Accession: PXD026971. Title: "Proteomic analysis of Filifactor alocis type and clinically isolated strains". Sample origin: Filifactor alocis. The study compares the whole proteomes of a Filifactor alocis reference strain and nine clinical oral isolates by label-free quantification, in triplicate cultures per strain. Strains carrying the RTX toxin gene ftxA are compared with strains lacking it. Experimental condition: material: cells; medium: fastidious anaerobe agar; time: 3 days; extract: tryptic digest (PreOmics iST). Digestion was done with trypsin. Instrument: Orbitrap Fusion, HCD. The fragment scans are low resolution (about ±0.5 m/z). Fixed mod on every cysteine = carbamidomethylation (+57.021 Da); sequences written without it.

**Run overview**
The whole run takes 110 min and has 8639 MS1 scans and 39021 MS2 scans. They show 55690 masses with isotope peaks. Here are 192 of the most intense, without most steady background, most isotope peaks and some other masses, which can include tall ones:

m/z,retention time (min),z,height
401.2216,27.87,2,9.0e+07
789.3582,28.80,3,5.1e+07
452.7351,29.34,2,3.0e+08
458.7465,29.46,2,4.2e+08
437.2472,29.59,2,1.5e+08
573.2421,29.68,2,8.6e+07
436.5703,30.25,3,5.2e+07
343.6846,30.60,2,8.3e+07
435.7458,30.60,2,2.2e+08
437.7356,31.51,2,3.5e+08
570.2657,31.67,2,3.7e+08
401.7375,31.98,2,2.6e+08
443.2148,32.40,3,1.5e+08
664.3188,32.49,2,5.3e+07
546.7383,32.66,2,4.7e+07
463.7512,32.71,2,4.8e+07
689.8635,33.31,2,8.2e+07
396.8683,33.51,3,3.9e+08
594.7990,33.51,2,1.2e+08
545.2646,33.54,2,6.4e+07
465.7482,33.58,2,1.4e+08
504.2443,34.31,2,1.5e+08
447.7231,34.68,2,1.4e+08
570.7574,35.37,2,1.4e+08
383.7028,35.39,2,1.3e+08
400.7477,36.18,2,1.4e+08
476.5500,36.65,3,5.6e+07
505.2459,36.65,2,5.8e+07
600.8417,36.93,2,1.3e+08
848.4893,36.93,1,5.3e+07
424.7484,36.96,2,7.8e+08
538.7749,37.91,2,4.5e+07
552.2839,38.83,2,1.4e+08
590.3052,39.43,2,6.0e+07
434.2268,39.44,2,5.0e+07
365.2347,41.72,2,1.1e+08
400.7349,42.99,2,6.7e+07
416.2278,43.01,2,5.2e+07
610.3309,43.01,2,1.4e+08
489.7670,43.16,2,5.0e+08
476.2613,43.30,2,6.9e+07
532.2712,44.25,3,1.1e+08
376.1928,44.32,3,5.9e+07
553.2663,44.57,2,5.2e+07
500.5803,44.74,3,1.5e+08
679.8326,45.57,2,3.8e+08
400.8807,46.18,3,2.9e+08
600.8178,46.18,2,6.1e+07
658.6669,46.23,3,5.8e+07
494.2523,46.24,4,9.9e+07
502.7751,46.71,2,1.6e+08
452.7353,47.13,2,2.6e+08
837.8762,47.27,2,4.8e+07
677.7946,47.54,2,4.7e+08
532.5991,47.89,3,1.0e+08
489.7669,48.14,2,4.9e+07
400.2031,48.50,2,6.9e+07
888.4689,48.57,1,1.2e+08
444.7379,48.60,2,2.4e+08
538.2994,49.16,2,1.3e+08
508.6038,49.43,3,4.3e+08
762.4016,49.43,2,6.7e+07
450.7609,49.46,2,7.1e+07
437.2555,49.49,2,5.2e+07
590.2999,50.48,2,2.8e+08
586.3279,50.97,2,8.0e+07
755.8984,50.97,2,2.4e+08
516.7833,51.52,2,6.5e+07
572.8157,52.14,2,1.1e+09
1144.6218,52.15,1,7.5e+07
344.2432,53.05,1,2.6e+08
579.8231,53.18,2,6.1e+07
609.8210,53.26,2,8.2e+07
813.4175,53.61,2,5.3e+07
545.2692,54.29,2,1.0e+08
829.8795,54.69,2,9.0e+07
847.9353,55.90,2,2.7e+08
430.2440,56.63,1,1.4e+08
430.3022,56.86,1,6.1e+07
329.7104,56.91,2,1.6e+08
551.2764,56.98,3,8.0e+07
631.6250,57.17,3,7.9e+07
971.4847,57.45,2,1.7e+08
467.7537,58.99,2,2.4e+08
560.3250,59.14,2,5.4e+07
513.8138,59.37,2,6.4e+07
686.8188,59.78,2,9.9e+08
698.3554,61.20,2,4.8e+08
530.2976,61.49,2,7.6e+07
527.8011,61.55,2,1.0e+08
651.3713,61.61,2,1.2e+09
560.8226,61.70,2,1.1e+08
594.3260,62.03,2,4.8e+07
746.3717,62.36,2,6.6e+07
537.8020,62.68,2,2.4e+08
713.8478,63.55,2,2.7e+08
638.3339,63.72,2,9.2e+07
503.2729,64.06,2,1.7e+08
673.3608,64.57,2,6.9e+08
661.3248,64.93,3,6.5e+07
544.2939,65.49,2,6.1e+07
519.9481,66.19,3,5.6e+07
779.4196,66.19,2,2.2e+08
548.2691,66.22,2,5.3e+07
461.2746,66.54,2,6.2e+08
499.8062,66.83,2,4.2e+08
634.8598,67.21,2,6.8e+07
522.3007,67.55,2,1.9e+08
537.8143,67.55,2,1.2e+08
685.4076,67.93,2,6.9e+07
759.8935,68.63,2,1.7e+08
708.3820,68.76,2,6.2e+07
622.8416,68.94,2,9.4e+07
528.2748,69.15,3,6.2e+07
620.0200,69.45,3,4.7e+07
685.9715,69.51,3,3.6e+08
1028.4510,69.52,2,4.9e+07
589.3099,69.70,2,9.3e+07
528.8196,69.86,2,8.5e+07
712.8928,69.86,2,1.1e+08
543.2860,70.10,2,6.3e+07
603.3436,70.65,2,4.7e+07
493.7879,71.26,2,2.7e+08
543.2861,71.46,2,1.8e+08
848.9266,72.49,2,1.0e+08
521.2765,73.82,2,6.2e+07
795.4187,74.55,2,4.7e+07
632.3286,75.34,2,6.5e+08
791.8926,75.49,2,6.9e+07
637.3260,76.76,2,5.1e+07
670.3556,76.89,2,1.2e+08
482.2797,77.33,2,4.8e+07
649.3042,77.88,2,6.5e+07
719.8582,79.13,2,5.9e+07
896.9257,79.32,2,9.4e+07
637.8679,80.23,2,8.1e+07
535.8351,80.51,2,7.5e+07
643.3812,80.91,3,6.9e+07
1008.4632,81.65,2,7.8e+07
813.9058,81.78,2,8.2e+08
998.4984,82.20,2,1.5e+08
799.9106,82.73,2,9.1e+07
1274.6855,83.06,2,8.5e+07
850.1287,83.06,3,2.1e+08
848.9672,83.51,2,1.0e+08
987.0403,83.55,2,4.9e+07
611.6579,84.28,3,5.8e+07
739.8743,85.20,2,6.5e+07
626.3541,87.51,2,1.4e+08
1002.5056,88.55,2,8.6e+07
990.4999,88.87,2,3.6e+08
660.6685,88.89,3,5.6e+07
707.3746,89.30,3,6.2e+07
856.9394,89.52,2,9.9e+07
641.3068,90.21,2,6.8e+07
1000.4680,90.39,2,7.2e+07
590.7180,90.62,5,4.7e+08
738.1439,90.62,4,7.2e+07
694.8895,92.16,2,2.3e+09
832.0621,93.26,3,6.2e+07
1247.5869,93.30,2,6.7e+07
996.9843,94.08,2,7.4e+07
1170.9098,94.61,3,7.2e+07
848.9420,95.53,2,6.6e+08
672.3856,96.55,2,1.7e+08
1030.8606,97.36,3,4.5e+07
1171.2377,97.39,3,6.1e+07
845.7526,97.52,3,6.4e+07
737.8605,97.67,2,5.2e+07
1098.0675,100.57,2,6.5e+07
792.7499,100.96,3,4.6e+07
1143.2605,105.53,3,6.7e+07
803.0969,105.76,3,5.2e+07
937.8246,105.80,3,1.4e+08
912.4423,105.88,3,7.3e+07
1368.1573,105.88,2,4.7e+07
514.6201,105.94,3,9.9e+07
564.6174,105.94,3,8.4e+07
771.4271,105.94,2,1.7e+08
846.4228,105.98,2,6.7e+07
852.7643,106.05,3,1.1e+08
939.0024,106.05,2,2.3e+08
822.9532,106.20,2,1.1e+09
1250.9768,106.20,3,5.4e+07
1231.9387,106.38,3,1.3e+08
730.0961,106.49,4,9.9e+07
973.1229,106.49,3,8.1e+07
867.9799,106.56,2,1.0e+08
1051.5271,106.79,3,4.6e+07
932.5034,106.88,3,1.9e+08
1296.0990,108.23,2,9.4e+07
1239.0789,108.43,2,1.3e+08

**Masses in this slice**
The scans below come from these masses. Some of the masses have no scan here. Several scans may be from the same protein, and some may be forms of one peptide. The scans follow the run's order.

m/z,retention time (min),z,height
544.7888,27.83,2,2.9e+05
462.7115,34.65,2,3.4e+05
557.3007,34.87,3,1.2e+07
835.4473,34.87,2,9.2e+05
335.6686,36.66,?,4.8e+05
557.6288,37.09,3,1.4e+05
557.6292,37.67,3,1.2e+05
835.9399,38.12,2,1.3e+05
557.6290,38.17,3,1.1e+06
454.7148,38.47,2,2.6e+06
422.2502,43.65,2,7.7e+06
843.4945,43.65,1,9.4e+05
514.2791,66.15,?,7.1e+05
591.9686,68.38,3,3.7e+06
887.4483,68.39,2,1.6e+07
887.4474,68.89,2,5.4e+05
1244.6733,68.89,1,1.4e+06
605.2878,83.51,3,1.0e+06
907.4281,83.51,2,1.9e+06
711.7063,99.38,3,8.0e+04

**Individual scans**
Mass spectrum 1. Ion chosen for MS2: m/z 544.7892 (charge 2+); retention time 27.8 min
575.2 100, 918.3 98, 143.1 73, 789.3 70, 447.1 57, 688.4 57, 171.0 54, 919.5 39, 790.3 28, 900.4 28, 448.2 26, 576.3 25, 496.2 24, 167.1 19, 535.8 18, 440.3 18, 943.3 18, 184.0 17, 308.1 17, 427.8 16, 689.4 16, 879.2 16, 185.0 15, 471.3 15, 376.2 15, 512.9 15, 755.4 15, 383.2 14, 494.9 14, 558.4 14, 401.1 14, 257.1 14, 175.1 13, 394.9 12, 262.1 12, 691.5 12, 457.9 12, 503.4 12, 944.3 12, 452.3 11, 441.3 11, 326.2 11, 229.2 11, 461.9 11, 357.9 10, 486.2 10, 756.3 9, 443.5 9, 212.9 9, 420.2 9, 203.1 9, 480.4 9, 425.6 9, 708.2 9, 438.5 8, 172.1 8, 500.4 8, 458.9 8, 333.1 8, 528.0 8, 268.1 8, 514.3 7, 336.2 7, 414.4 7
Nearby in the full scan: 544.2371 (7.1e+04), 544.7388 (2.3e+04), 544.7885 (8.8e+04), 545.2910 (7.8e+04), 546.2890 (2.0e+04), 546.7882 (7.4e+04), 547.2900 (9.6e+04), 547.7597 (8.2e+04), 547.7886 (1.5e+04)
Top candidate: AVETLQANSR, very high, 99%
Matched peaks: 143.1 (a2); 171.0 (b2); 175.1 (y1); 262.1 (y2); 376.2 (y3); 383.2 (b4-18); 401.1 (b4); 447.1 (y4); 496.2 (b5-18); 514.3 (b5); 535.8 (parent-18^2); 575.2 (y5); 576.3 (y5 iso1); 688.4 (y6); 689.4 (y6 iso1); 789.3 (y7); 790.3 (y7 iso1); 900.4 (y8-18); 918.3 (y8); 919.5 (y8 iso1)

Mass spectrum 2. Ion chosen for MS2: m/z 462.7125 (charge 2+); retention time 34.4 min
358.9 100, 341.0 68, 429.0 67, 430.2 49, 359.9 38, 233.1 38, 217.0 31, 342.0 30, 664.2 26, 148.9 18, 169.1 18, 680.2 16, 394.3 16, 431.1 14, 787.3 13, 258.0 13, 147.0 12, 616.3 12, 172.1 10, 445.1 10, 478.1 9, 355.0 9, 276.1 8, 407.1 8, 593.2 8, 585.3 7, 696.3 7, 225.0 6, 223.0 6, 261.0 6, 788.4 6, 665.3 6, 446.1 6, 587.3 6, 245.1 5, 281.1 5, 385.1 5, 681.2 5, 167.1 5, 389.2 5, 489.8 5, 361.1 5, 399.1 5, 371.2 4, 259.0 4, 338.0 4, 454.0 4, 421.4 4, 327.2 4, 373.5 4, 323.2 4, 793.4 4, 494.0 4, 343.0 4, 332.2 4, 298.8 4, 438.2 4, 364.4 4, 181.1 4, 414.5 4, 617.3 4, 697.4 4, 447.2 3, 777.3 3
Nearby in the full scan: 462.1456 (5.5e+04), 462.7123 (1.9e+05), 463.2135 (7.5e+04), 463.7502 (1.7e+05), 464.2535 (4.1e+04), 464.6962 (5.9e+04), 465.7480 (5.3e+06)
Top candidate: M(ox)IADAMEK, very high, 99%
Matched peaks: 147.0 (y1); 233.1 (a2); 258.0 (y2-18); 261.0 (b2); 276.1 (y2); 332.2 (b3); 407.1 (y3); 478.1 (y4); 593.2 (y5); 664.2 (y6); 665.3 (y6 iso1); 777.3 (y7)

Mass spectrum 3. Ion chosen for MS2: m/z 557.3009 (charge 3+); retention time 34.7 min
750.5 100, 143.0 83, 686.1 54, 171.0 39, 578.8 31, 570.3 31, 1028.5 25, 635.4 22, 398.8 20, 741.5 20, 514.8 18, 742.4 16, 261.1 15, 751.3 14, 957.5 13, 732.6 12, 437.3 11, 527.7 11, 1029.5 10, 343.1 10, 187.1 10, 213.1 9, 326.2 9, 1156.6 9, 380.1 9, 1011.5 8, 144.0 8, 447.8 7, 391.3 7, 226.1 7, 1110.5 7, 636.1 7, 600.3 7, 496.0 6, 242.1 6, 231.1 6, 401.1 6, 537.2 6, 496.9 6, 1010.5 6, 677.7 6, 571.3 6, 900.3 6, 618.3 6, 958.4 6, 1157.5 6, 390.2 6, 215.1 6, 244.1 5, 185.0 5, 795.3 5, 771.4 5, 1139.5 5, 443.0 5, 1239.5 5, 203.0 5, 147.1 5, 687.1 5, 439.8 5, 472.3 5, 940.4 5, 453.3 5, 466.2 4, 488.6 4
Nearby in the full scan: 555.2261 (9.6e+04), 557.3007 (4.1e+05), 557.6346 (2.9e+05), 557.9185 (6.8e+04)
Against scan 1, the neutral mass is about 581.32 Da heavier. Shared peaks include scan 1's b2 and b4. Shifted by that mass: that scan's y3 to 957.5 (y8 here), y4 to 1028.5 (y9 here), y5 to 1156.6 (y10 here).
Top candidate: AVETLQANSRPIENK, very high, 99%
Matched peaks: 143.0 (a2); 147.1 (y1); 171.0 (b2); 244.1 (y2-17); 261.1 (y2); 390.2 (y3); 401.1 (b4); 514.8 (y9^2); 570.3 (y10-18^2 or y10-17^2); 578.8 (y10^2); 600.3 (y5); 635.4 (y11^2); 686.1 (y12^2); 741.5 (y13-18^2); 750.5 (y13^2); 940.4 (y8-17); 957.5 (y8); 958.4 (y8 iso1); 1010.5 (y9-18); 1011.5 (y9-17); 1028.5 (y9); 1029.5 (y9 iso1); 1156.6 (y10); 1157.5 (y10 iso1)

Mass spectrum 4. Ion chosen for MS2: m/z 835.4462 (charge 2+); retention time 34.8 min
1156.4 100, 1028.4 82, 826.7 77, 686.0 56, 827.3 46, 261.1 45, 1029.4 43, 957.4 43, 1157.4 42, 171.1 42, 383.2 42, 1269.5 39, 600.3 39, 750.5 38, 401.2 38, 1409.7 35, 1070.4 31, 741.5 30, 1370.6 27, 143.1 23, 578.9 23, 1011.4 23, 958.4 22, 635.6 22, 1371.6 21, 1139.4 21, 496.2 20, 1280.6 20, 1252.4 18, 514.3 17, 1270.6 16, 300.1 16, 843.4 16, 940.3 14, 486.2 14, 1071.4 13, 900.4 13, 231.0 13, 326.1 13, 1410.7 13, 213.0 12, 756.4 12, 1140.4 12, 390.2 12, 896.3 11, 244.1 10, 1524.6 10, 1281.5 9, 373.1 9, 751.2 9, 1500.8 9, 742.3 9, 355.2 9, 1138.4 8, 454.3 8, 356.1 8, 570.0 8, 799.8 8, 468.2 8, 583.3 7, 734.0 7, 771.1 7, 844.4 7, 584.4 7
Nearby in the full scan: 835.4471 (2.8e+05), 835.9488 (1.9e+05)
Same neutral mass as scan 3, in a different charge state and at about the same time. Shared peaks include scan 3's y5, y8, y9, y10, y10^2, y11^2, y12^2 and y13^2.
Top candidate: AVETLQANSRPIENK, very high, 99%
Matched peaks: 143.1 (a2); 171.1 (b2); 244.1 (y2-17); 261.1 (y2); 300.1 (b3); 373.1 (y3-17 or a4); 383.2 (b4-18); 390.2 (y3); 401.2 (b4); 486.2 (a5 or y4-17); 496.2 (b5-18); 514.3 (b5); 570.0 (y10-18^2); 578.9 (y10^2); 583.3 (y5-17); 600.3 (y5); 635.6 (y11^2); 686.0 (y12^2); 750.5 (y13^2); 756.4 (y6); 799.8 (y14^2); 826.7 (parent-18^2); 827.3 (b8); 843.4 (y7); 844.4 (y7 iso1); 896.3 (b9-18); 940.3 (y8-17); 957.4 (y8); 958.4 (y8 iso1); 1011.4 (y9-17); 1028.4 (y9); 1029.4 (y9 iso1); 1070.4 (b10); 1071.4 (b10 iso1); 1138.4 (y10-18); 1156.4 (y10); 1157.4 (y10 iso1); 1269.5 (y11); 1270.6 (y11 iso1); 1280.6 (b12); 1281.5 (b12 iso1); 1370.6 (y12); 1371.6 (y12 iso1); 1409.7 (b13); 1410.7 (b13 iso1)

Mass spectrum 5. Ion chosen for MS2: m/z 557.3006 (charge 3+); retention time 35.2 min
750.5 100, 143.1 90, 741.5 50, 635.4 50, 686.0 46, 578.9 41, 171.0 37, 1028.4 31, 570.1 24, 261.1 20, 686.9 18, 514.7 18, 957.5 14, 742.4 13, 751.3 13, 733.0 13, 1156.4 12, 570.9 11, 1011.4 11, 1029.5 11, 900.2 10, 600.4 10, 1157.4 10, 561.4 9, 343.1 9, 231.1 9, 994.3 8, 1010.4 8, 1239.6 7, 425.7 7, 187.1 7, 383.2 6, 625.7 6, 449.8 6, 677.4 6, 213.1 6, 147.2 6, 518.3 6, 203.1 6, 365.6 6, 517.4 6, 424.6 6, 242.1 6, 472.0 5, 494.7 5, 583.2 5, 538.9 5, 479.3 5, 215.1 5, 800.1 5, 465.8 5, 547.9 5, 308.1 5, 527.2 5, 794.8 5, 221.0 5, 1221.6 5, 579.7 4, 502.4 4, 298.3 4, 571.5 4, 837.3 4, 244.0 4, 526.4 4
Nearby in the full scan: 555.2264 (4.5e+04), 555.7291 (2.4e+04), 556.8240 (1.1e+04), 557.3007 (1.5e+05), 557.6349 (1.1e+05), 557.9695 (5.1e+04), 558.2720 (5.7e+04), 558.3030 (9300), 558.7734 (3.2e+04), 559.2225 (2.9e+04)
Same precursor as scan 3 and at about the same time. Shared peaks include scan 3's y8, y9, y9^2, y10, y10^2, y11^2, y12^2 and y13^2.
Top candidate: AVETLQANSRPIENK, very high, 99%
Matched peaks: 143.1 (a2); 147.2 (y1); 171.0 (b2); 244.0 (y2-17); 261.1 (y2); 383.2 (b4-18); 479.3 (y8^2); 514.7 (y9^2); 570.1 (y10-18^2 or y10-17^2); 578.9 (y10^2); 583.2 (y5-17); 600.4 (y5); 635.4 (y11^2); 686.0 (y12^2); 741.5 (y13-18^2); 750.5 (y13^2); 800.1 (y14^2); 957.5 (y8); 1011.4 (y9-17); 1028.4 (y9); 1029.5 (y9 iso1); 1156.4 (y10); 1157.4 (y10 iso1)

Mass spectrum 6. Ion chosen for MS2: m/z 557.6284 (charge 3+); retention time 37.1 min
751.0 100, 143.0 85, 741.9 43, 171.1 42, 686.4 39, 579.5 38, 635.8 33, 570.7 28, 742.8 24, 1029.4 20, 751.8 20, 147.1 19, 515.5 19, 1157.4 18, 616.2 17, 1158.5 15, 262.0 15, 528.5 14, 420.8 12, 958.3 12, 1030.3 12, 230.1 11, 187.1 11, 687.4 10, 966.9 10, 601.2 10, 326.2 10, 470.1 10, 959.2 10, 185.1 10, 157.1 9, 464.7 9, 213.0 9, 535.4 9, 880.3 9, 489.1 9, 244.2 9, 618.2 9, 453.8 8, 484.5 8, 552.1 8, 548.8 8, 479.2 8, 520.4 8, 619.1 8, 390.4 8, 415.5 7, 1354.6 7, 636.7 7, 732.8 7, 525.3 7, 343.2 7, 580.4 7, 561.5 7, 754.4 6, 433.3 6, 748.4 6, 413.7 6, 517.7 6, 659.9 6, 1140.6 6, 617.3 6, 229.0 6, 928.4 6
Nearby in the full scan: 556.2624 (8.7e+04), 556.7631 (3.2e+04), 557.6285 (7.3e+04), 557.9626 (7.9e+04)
Against scan 3, the neutral mass is about 0.98 Da heavier. Shared peaks include scan 3's b2, y1, y11^2, y12^2 and y13^2.
Top candidate: AVETLQANSRPIEN(deam)K, very high, 98%
Matched peaks: 143.0 (a2); 147.1 (y1); 171.1 (b2); 262.0 (y2); 413.7 (y7-18^2); 515.5 (y9^2); 579.5 (y10^2); 601.2 (y5); 635.8 (y11^2); 686.4 (y12^2); 741.9 (y13-18^2); 751.0 (y13^2); 958.3 (y8); 1029.4 (y9); 1030.3 (y9 iso1); 1157.4 (y10); 1158.5 (y10 iso1); 1354.6 (y12-17)

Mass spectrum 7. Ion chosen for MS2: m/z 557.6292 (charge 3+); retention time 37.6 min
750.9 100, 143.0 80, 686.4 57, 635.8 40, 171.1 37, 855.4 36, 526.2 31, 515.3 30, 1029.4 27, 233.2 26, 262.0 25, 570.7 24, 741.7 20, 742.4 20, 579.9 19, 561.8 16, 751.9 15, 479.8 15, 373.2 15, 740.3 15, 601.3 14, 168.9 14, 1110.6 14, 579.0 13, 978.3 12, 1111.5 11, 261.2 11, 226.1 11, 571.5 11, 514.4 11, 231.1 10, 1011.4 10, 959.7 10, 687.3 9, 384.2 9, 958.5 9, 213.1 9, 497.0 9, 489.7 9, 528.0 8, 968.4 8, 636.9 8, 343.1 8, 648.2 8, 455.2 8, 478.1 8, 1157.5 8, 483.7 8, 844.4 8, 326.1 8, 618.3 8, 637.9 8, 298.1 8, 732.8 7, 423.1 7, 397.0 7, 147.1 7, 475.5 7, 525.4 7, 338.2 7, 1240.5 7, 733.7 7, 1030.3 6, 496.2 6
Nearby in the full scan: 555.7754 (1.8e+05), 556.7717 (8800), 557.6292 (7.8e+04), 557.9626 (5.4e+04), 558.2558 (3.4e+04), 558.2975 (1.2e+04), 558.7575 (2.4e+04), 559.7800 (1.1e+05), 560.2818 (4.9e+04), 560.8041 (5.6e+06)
The same precursor as scan 6. Shared peaks include scan 6's y5, y8, y9, y9^2, y10, y11^2, y12^2 and y13^2.
Top candidate: AVETLQANSRPIEN(deam)K, very high, 98%
Matched peaks: 143.0 (a2); 147.1 (y1); 171.1 (b2); 262.0 (y2); 373.2 (y3-18 or a4); 423.1 (y7^2); 479.8 (y8^2); 496.2 (b5-18); 514.4 (b5); 515.3 (y9^2); 601.3 (y5); 635.8 (y11^2); 686.4 (y12^2); 740.3 (y6-17); 750.9 (y13^2); 844.4 (y7); 958.5 (y8); 1029.4 (y9); 1030.3 (y9 iso1); 1157.5 (y10)

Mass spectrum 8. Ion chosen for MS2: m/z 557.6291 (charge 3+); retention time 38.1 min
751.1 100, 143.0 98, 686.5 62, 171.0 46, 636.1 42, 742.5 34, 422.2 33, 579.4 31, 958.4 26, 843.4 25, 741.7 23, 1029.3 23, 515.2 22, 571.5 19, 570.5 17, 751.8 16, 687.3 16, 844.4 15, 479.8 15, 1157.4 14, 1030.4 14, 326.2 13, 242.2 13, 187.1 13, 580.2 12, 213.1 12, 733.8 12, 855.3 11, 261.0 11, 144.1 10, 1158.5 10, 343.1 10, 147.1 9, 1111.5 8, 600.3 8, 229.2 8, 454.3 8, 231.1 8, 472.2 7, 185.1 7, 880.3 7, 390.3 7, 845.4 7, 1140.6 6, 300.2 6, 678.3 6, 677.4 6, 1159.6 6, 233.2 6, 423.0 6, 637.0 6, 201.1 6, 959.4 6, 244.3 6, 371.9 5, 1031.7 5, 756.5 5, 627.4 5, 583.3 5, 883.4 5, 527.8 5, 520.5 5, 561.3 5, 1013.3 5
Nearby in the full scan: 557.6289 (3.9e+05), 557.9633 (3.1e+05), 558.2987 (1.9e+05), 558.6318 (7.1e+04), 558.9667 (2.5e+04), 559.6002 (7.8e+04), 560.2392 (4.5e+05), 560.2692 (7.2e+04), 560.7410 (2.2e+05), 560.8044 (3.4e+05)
The same precursor as scan 7 and at about the same time. A modification may sit on another residue here, which would move the fragments between the two sites. The peaks in common include that scan's y8, y8^2, y9, y9^2, y10, y11^2, y12^2 and y13^2.
Top candidate: AVETLQAN(deam)SRPIENK, very high, 98%
Matched peaks: 143.0 (a2); 147.1 (y1); 171.0 (b2); 261.0 (y2); 300.2 (b3); 422.2 (y7^2); 479.8 (y8^2); 515.2 (y9^2); 579.4 (y10^2); 583.3 (y5-17); 600.3 (y5); 636.1 (y11^2); 677.4 (y12-18^2); 686.5 (y12^2); 751.1 (y13^2); 756.5 (y6); 843.4 (y7); 844.4 (y7 iso1); 958.4 (y8); 959.4 (y8 iso1); 1029.3 (y9); 1030.4 (y9 iso1); 1157.4 (y10); 1158.5 (y10 iso1)

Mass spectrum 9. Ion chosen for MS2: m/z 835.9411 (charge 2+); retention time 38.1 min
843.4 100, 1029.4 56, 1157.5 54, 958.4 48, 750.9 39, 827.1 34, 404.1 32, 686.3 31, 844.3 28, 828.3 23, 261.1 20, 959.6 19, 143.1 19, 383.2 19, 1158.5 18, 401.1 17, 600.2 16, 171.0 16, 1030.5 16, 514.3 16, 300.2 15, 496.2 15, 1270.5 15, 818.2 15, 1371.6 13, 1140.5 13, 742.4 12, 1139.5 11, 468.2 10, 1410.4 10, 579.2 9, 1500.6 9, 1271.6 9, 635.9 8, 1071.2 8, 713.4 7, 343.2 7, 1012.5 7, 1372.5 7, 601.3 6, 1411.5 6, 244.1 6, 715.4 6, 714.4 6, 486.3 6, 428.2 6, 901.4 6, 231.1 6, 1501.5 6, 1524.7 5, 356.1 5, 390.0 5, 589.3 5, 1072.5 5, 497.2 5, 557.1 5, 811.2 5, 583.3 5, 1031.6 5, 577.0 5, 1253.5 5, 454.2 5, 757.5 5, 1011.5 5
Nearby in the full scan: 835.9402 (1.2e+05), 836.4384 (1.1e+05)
Same neutral mass as scan 7, at another charge and at about the same time. A modification may sit on another residue here, which would move the fragments between the two sites. The peaks in common include scan 7's b2, b5, y8, y9, y10, y11^2, y12^2 and y13^2.
Top candidate: AVETLQAN(deam)SRPIENK, high, 95%
Matched peaks: 143.1 (a2); 171.0 (b2); 244.1 (y2-17); 261.1 (y2); 300.2 (b3); 383.2 (b4-18); 390.0 (y3); 401.1 (b4); 496.2 (b5-18); 497.2 (b5-18 iso1); 514.3 (b5); 579.2 (y10^2); 583.3 (y5-17); 600.2 (y5); 601.3 (y5 iso1); 635.9 (y11^2); 686.3 (y12^2); 713.4 (b7); 750.9 (y13^2); 811.2 (b8-17); 827.1 (parent-18^2); 843.4 (y7); 844.3 (y7 iso1); 958.4 (y8); 959.6 (y8 iso1); 1011.5 (y9-18); 1012.5 (y9-17); 1029.4 (y9); 1030.5 (y9 iso1); 1139.5 (y10-18); 1140.5 (y10-17 or a11); 1157.5 (y10); 1158.5 (y10 iso1); 1270.5 (y11); 1271.6 (y11 iso1); 1371.6 (y12); 1372.5 (y12 iso1); 1500.6 (y13); 1501.5 (y13 iso1); 1524.7 (b14)

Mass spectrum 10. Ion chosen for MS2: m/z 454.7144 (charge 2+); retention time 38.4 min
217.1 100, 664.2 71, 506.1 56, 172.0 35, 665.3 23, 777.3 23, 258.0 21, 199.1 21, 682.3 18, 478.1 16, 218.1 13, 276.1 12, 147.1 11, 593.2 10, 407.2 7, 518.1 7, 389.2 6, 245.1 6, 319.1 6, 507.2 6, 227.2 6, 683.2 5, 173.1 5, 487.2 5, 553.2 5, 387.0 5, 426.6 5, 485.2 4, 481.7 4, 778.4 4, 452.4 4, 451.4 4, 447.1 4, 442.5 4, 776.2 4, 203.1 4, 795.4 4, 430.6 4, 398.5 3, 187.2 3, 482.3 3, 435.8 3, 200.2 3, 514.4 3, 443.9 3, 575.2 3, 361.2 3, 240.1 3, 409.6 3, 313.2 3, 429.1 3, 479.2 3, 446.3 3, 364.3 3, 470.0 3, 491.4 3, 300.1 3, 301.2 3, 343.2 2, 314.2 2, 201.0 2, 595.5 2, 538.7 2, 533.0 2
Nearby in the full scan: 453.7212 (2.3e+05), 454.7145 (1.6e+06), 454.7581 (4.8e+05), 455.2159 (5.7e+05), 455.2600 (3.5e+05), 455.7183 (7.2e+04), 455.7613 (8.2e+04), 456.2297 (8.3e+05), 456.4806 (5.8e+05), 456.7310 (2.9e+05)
Compared with scan 2, this peptide measures about 16.00 Da lighter. Recurring here: that scan's y1, y2, y3, y4, y5, y6 and y7. Moved by the same mass: that scan's b2 to 245.1.
Top candidate: MIADAMEK, very high, 99%
Matched peaks: 147.1 (y1); 217.1 (a2); 245.1 (b2); 258.0 (y2-18); 276.1 (y2); 407.2 (y3); 478.1 (y4); 479.2 (y4 iso1); 575.2 (y5-18); 593.2 (y5); 664.2 (y6); 665.3 (y6 iso1); 777.3 (y7); 778.4 (y7 iso1)

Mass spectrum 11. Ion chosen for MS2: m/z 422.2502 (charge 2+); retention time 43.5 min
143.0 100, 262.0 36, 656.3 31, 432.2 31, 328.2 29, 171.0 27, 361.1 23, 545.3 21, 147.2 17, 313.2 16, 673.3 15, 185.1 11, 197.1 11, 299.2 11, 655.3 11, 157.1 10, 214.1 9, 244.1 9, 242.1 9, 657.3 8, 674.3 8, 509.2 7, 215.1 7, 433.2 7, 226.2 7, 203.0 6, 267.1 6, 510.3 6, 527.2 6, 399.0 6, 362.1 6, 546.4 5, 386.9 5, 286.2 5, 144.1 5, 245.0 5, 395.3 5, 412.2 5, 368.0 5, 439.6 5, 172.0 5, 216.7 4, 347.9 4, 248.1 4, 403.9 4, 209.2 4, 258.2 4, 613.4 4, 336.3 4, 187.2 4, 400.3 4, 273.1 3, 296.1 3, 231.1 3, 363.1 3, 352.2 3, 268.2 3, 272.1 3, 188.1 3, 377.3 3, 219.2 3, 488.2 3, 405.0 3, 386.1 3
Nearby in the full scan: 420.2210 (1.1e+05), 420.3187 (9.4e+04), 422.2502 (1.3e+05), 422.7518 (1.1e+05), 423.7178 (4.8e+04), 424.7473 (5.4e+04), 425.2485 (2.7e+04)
Top candidate: GIQLAVDK, very high, 99%
Matched peaks: 143.0 (a2); 147.2 (y1); 171.0 (b2); 244.1 (y2-18); 262.0 (y2); 299.2 (b3); 328.2 (y6-18^2); 361.1 (y3); 362.1 (y3 iso1); 412.2 (b4); 432.2 (y4); 433.2 (y4 iso1); 527.2 (y5-18); 545.3 (y5); 546.4 (y5 iso1); 655.3 (y6-18); 656.3 (y6-17); 657.3 (y6-17 iso1); 673.3 (y6); 674.3 (y6 iso1)

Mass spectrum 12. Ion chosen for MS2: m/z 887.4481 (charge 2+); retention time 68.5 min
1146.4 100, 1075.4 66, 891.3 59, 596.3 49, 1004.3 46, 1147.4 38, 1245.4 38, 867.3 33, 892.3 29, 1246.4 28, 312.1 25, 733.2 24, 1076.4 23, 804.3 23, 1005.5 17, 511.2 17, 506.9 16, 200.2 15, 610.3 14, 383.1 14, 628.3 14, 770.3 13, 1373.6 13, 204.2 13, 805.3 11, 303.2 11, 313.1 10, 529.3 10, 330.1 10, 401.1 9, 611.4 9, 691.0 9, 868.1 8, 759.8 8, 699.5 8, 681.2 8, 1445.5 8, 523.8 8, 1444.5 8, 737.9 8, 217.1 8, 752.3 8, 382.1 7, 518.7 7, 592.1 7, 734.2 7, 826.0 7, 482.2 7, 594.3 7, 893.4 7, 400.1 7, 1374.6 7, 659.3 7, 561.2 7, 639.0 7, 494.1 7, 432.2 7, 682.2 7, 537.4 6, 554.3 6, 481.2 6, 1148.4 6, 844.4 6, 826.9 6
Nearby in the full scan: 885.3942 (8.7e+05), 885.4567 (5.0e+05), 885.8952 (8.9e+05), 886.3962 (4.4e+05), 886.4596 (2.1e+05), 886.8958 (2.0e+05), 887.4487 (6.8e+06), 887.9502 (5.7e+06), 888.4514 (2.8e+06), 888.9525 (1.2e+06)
Top candidate: ESIAQVAAISAGDEEVGK, very high, 99%
Matched peaks: 204.2 (y2); 217.1 (b2); 303.2 (y3); 312.1 (b3-18); 330.1 (b3); 383.1 (b4-18); 401.1 (b4); 432.2 (y4); 511.2 (b5-18); 529.3 (b5 or y11-18^2); 561.2 (y5); 610.3 (b6-18); 628.3 (b6); 659.3 (y6-17); 681.2 (b7-18); 733.2 (y7); 734.2 (y7 iso1); 752.3 (b8-18); 770.3 (b8); 804.3 (y8); 805.3 (y8 iso1); 891.3 (y9); 892.3 (y9 iso1); 1004.3 (y10); 1005.5 (y10 iso1); 1075.4 (y11); 1076.4 (y11 iso1); 1146.4 (y12); 1147.4 (y12 iso1); 1245.4 (y13); 1246.4 (y13 iso1); 1373.6 (y14); 1374.6 (y14 iso1); 1444.5 (y15); 1445.5 (y15 iso1)

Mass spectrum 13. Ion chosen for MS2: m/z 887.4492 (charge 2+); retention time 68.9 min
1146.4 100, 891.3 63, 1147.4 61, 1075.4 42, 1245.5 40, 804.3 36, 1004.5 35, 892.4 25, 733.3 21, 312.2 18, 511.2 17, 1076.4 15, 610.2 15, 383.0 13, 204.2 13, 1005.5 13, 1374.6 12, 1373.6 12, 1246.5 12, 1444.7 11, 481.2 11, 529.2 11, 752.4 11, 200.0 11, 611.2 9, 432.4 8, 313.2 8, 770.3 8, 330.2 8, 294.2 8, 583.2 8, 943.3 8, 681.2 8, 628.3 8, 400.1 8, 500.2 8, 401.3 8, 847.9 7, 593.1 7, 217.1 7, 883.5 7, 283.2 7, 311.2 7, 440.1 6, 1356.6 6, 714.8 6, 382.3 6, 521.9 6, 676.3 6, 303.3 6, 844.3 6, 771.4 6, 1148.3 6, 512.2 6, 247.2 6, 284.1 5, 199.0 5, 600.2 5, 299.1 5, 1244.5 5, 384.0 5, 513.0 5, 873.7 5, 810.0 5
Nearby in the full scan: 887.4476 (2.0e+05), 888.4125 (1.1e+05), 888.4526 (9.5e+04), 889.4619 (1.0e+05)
Same precursor as scan 12 and at about the same time. The peaks in common include scan 12's y8, y9, y10, y11, y12, y13, y14 and y15.
Top candidate: ESIAQVAAISAGDEEVGK, very high, 99%
Matched peaks: 199.0 (b2-18); 200.0 (b2-17); 204.2 (y2); 217.1 (b2); 303.3 (y3); 312.2 (b3-18); 330.2 (b3); 383.0 (b4-18); 432.4 (y4); 511.2 (b5-18); 529.2 (b5); 610.2 (b6-18); 628.3 (b6); 676.3 (y6); 681.2 (b7-18); 733.3 (y7); 752.4 (b8-18); 770.3 (b8); 804.3 (y8); 883.5 (b9); 891.3 (y9); 892.4 (y9 iso1); 1004.5 (y10); 1005.5 (y10 iso1); 1075.4 (y11); 1076.4 (y11 iso1); 1146.4 (y12); 1147.4 (y12 iso1); 1245.5 (y13); 1246.5 (y13 iso1); 1356.6 (y14-17); 1373.6 (y14); 1374.6 (y14 iso1); 1444.7 (y15)

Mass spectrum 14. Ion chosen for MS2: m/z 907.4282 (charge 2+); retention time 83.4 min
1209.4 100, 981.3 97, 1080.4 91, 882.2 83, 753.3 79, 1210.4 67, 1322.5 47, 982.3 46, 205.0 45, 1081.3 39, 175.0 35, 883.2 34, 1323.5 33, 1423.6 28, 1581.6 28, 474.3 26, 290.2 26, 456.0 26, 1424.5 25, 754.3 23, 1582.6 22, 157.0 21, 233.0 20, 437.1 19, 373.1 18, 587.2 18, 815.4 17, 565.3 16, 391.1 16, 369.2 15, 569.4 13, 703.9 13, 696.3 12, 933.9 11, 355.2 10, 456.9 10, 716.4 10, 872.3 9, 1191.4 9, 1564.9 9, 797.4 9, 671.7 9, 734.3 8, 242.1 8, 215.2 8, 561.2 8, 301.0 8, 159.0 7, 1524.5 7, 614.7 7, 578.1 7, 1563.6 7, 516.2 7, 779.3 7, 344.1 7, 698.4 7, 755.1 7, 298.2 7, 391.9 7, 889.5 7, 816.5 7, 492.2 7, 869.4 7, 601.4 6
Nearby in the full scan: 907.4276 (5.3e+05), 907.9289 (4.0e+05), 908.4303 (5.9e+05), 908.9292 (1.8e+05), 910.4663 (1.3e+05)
Top candidate: TMGTTLEVVEGMQFDR, very high, 99%
Matched peaks: 157.0 (y1-18); 175.0 (y1); 205.0 (a2); 215.2 (b2-18); 233.0 (b2); 290.2 (y2 or b3); 373.1 (b4-18); 391.1 (b4); 437.1 (y3); 492.2 (b5); 565.3 (y4); 587.2 (b6-18); 696.3 (y5); 716.4 (b7-18); 734.3 (b7); 753.3 (y6); 754.3 (y6 iso1); 815.4 (b8-18); 816.5 (b8-18 iso1); 882.2 (y7); 883.2 (y7 iso1); 981.3 (y8); 982.3 (y8 iso1); 1080.4 (y9); 1081.3 (y9 iso1); 1191.4 (y10-18); 1209.4 (y10); 1210.4 (y10 iso1); 1322.5 (y11); 1323.5 (y11 iso1); 1423.6 (y12); 1424.5 (y12 iso1); 1563.6 (y14-18); 1581.6 (y14); 1582.6 (y14 iso1)

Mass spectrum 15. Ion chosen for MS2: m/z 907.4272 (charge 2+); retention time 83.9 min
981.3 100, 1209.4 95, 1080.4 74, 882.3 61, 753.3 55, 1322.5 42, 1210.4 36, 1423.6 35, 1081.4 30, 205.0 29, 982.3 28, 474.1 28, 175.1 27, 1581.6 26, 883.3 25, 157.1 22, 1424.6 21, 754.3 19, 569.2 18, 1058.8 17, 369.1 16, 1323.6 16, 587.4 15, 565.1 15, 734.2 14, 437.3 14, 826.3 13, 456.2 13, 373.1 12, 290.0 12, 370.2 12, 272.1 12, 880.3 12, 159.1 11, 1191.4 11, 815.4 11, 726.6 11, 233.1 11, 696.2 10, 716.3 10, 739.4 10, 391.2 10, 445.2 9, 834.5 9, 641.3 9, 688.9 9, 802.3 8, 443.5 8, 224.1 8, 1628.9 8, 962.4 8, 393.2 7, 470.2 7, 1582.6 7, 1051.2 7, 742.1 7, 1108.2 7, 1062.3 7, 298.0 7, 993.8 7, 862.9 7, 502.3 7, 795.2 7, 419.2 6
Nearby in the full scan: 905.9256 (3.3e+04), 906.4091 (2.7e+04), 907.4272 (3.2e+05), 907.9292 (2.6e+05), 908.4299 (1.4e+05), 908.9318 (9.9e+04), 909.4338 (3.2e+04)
Same precursor as scan 14 and at about the same time. Shared peaks include scan 14's y6, y7, y8, y9, y10, y11, y12 and y14.
Top candidate: TMGTTLEVVEGMQFDR, very high, 99%
Matched peaks: 157.1 (y1-18); 175.1 (y1); 205.0 (a2); 233.1 (b2); 272.1 (y2-18 or b3-18); 290.0 (y2 or b3); 373.1 (b4-18); 391.2 (b4); 419.2 (y3-18); 437.3 (y3); 474.1 (b5-18); 565.1 (y4); 696.2 (y5); 716.3 (b7-18); 734.2 (b7); 753.3 (y6); 754.3 (y6 iso1); 882.3 (y7); 883.3 (y7 iso1); 981.3 (y8); 982.3 (y8 iso1); 1062.3 (y9-18); 1080.4 (y9); 1081.4 (y9 iso1); 1191.4 (y10-18); 1209.4 (y10); 1210.4 (y10 iso1); 1322.5 (y11); 1323.6 (y11 iso1); 1423.6 (y12); 1424.6 (y12 iso1); 1581.6 (y14); 1582.6 (y14 iso1)

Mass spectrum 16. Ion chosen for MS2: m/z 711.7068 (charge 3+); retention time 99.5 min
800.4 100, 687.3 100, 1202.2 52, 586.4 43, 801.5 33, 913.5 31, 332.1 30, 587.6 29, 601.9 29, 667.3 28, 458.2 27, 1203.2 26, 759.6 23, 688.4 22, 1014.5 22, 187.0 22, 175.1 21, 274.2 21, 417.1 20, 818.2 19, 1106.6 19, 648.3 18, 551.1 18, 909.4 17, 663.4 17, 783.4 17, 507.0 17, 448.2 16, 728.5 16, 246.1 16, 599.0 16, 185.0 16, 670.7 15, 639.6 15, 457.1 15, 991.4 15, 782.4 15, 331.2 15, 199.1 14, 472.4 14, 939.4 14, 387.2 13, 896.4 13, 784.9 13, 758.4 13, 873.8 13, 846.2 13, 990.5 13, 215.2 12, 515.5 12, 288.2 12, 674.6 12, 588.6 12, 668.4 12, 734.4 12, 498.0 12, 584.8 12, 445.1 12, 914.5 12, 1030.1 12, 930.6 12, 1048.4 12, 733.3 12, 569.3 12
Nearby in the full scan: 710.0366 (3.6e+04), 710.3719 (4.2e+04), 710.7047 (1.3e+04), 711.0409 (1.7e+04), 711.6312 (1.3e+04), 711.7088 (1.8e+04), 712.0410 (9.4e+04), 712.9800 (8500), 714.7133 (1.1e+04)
Top candidate: TN(deam)DIAGDGTTTATLLTQAIVR, high, 95%
Matched peaks: 175.1 (y1); 274.2 (y2); 332.1 (b3); 387.2 (y3); 445.1 (b4); 458.2 (y4); 569.3 (y5-17); 586.4 (y5); 601.9 (b13-18^2); 667.3 (b14^2); 687.3 (y6); 782.4 (y7-18); 800.4 (y7); 801.5 (y7 iso1); 846.2 (b9); 873.8 (b18^2); 913.5 (y8); 914.5 (y8 iso1); 930.6 (b19^2); 1014.5 (y9); 1048.4 (b11)

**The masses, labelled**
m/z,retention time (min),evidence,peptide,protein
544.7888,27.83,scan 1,AVETLQANSR,groEL
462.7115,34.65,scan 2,M(ox)IADAMEK,groEL
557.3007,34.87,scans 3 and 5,AVETLQANSRPIENK,groEL
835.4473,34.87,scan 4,AVETLQANSRPIENK,groEL
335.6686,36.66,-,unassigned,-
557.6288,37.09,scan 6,AVETLQANSRPIEN(deam)K,groEL
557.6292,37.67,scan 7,AVETLQANSRPIEN(deam)K,groEL
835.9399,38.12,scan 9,AVETLQAN(deam)SRPIENK,groEL
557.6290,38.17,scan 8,AVETLQAN(deam)SRPIENK,groEL
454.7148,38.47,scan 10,MIADAMEK,groEL
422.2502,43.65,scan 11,GIQLAVDK,groEL
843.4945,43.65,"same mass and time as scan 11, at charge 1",GIQLAVDK,groEL
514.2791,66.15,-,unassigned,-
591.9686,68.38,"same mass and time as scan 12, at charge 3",ESIAQVAAISAGDEEVGK,groEL
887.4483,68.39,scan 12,ESIAQVAAISAGDEEVGK,groEL
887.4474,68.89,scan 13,ESIAQVAAISAGDEEVGK,groEL
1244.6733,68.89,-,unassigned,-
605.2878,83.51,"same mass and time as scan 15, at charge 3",TMGTTLEVVEGMQFDR,groEL
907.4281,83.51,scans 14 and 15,TMGTTLEVVEGMQFDR,groEL
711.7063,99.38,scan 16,TN(deam)DIAGDGTTTATLLTQAIVR,groEL

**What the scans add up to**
- Scans 1, 2, 3, 4, 5, 6, 7, 8, 9, 10, 11, 12, 13, 14, 15 and 16: 7 peptides of Chaperonin GroEL (groEL, D6GT67). These scans cover residues 80-100, 118-166 and 180-195 of its 540 residues.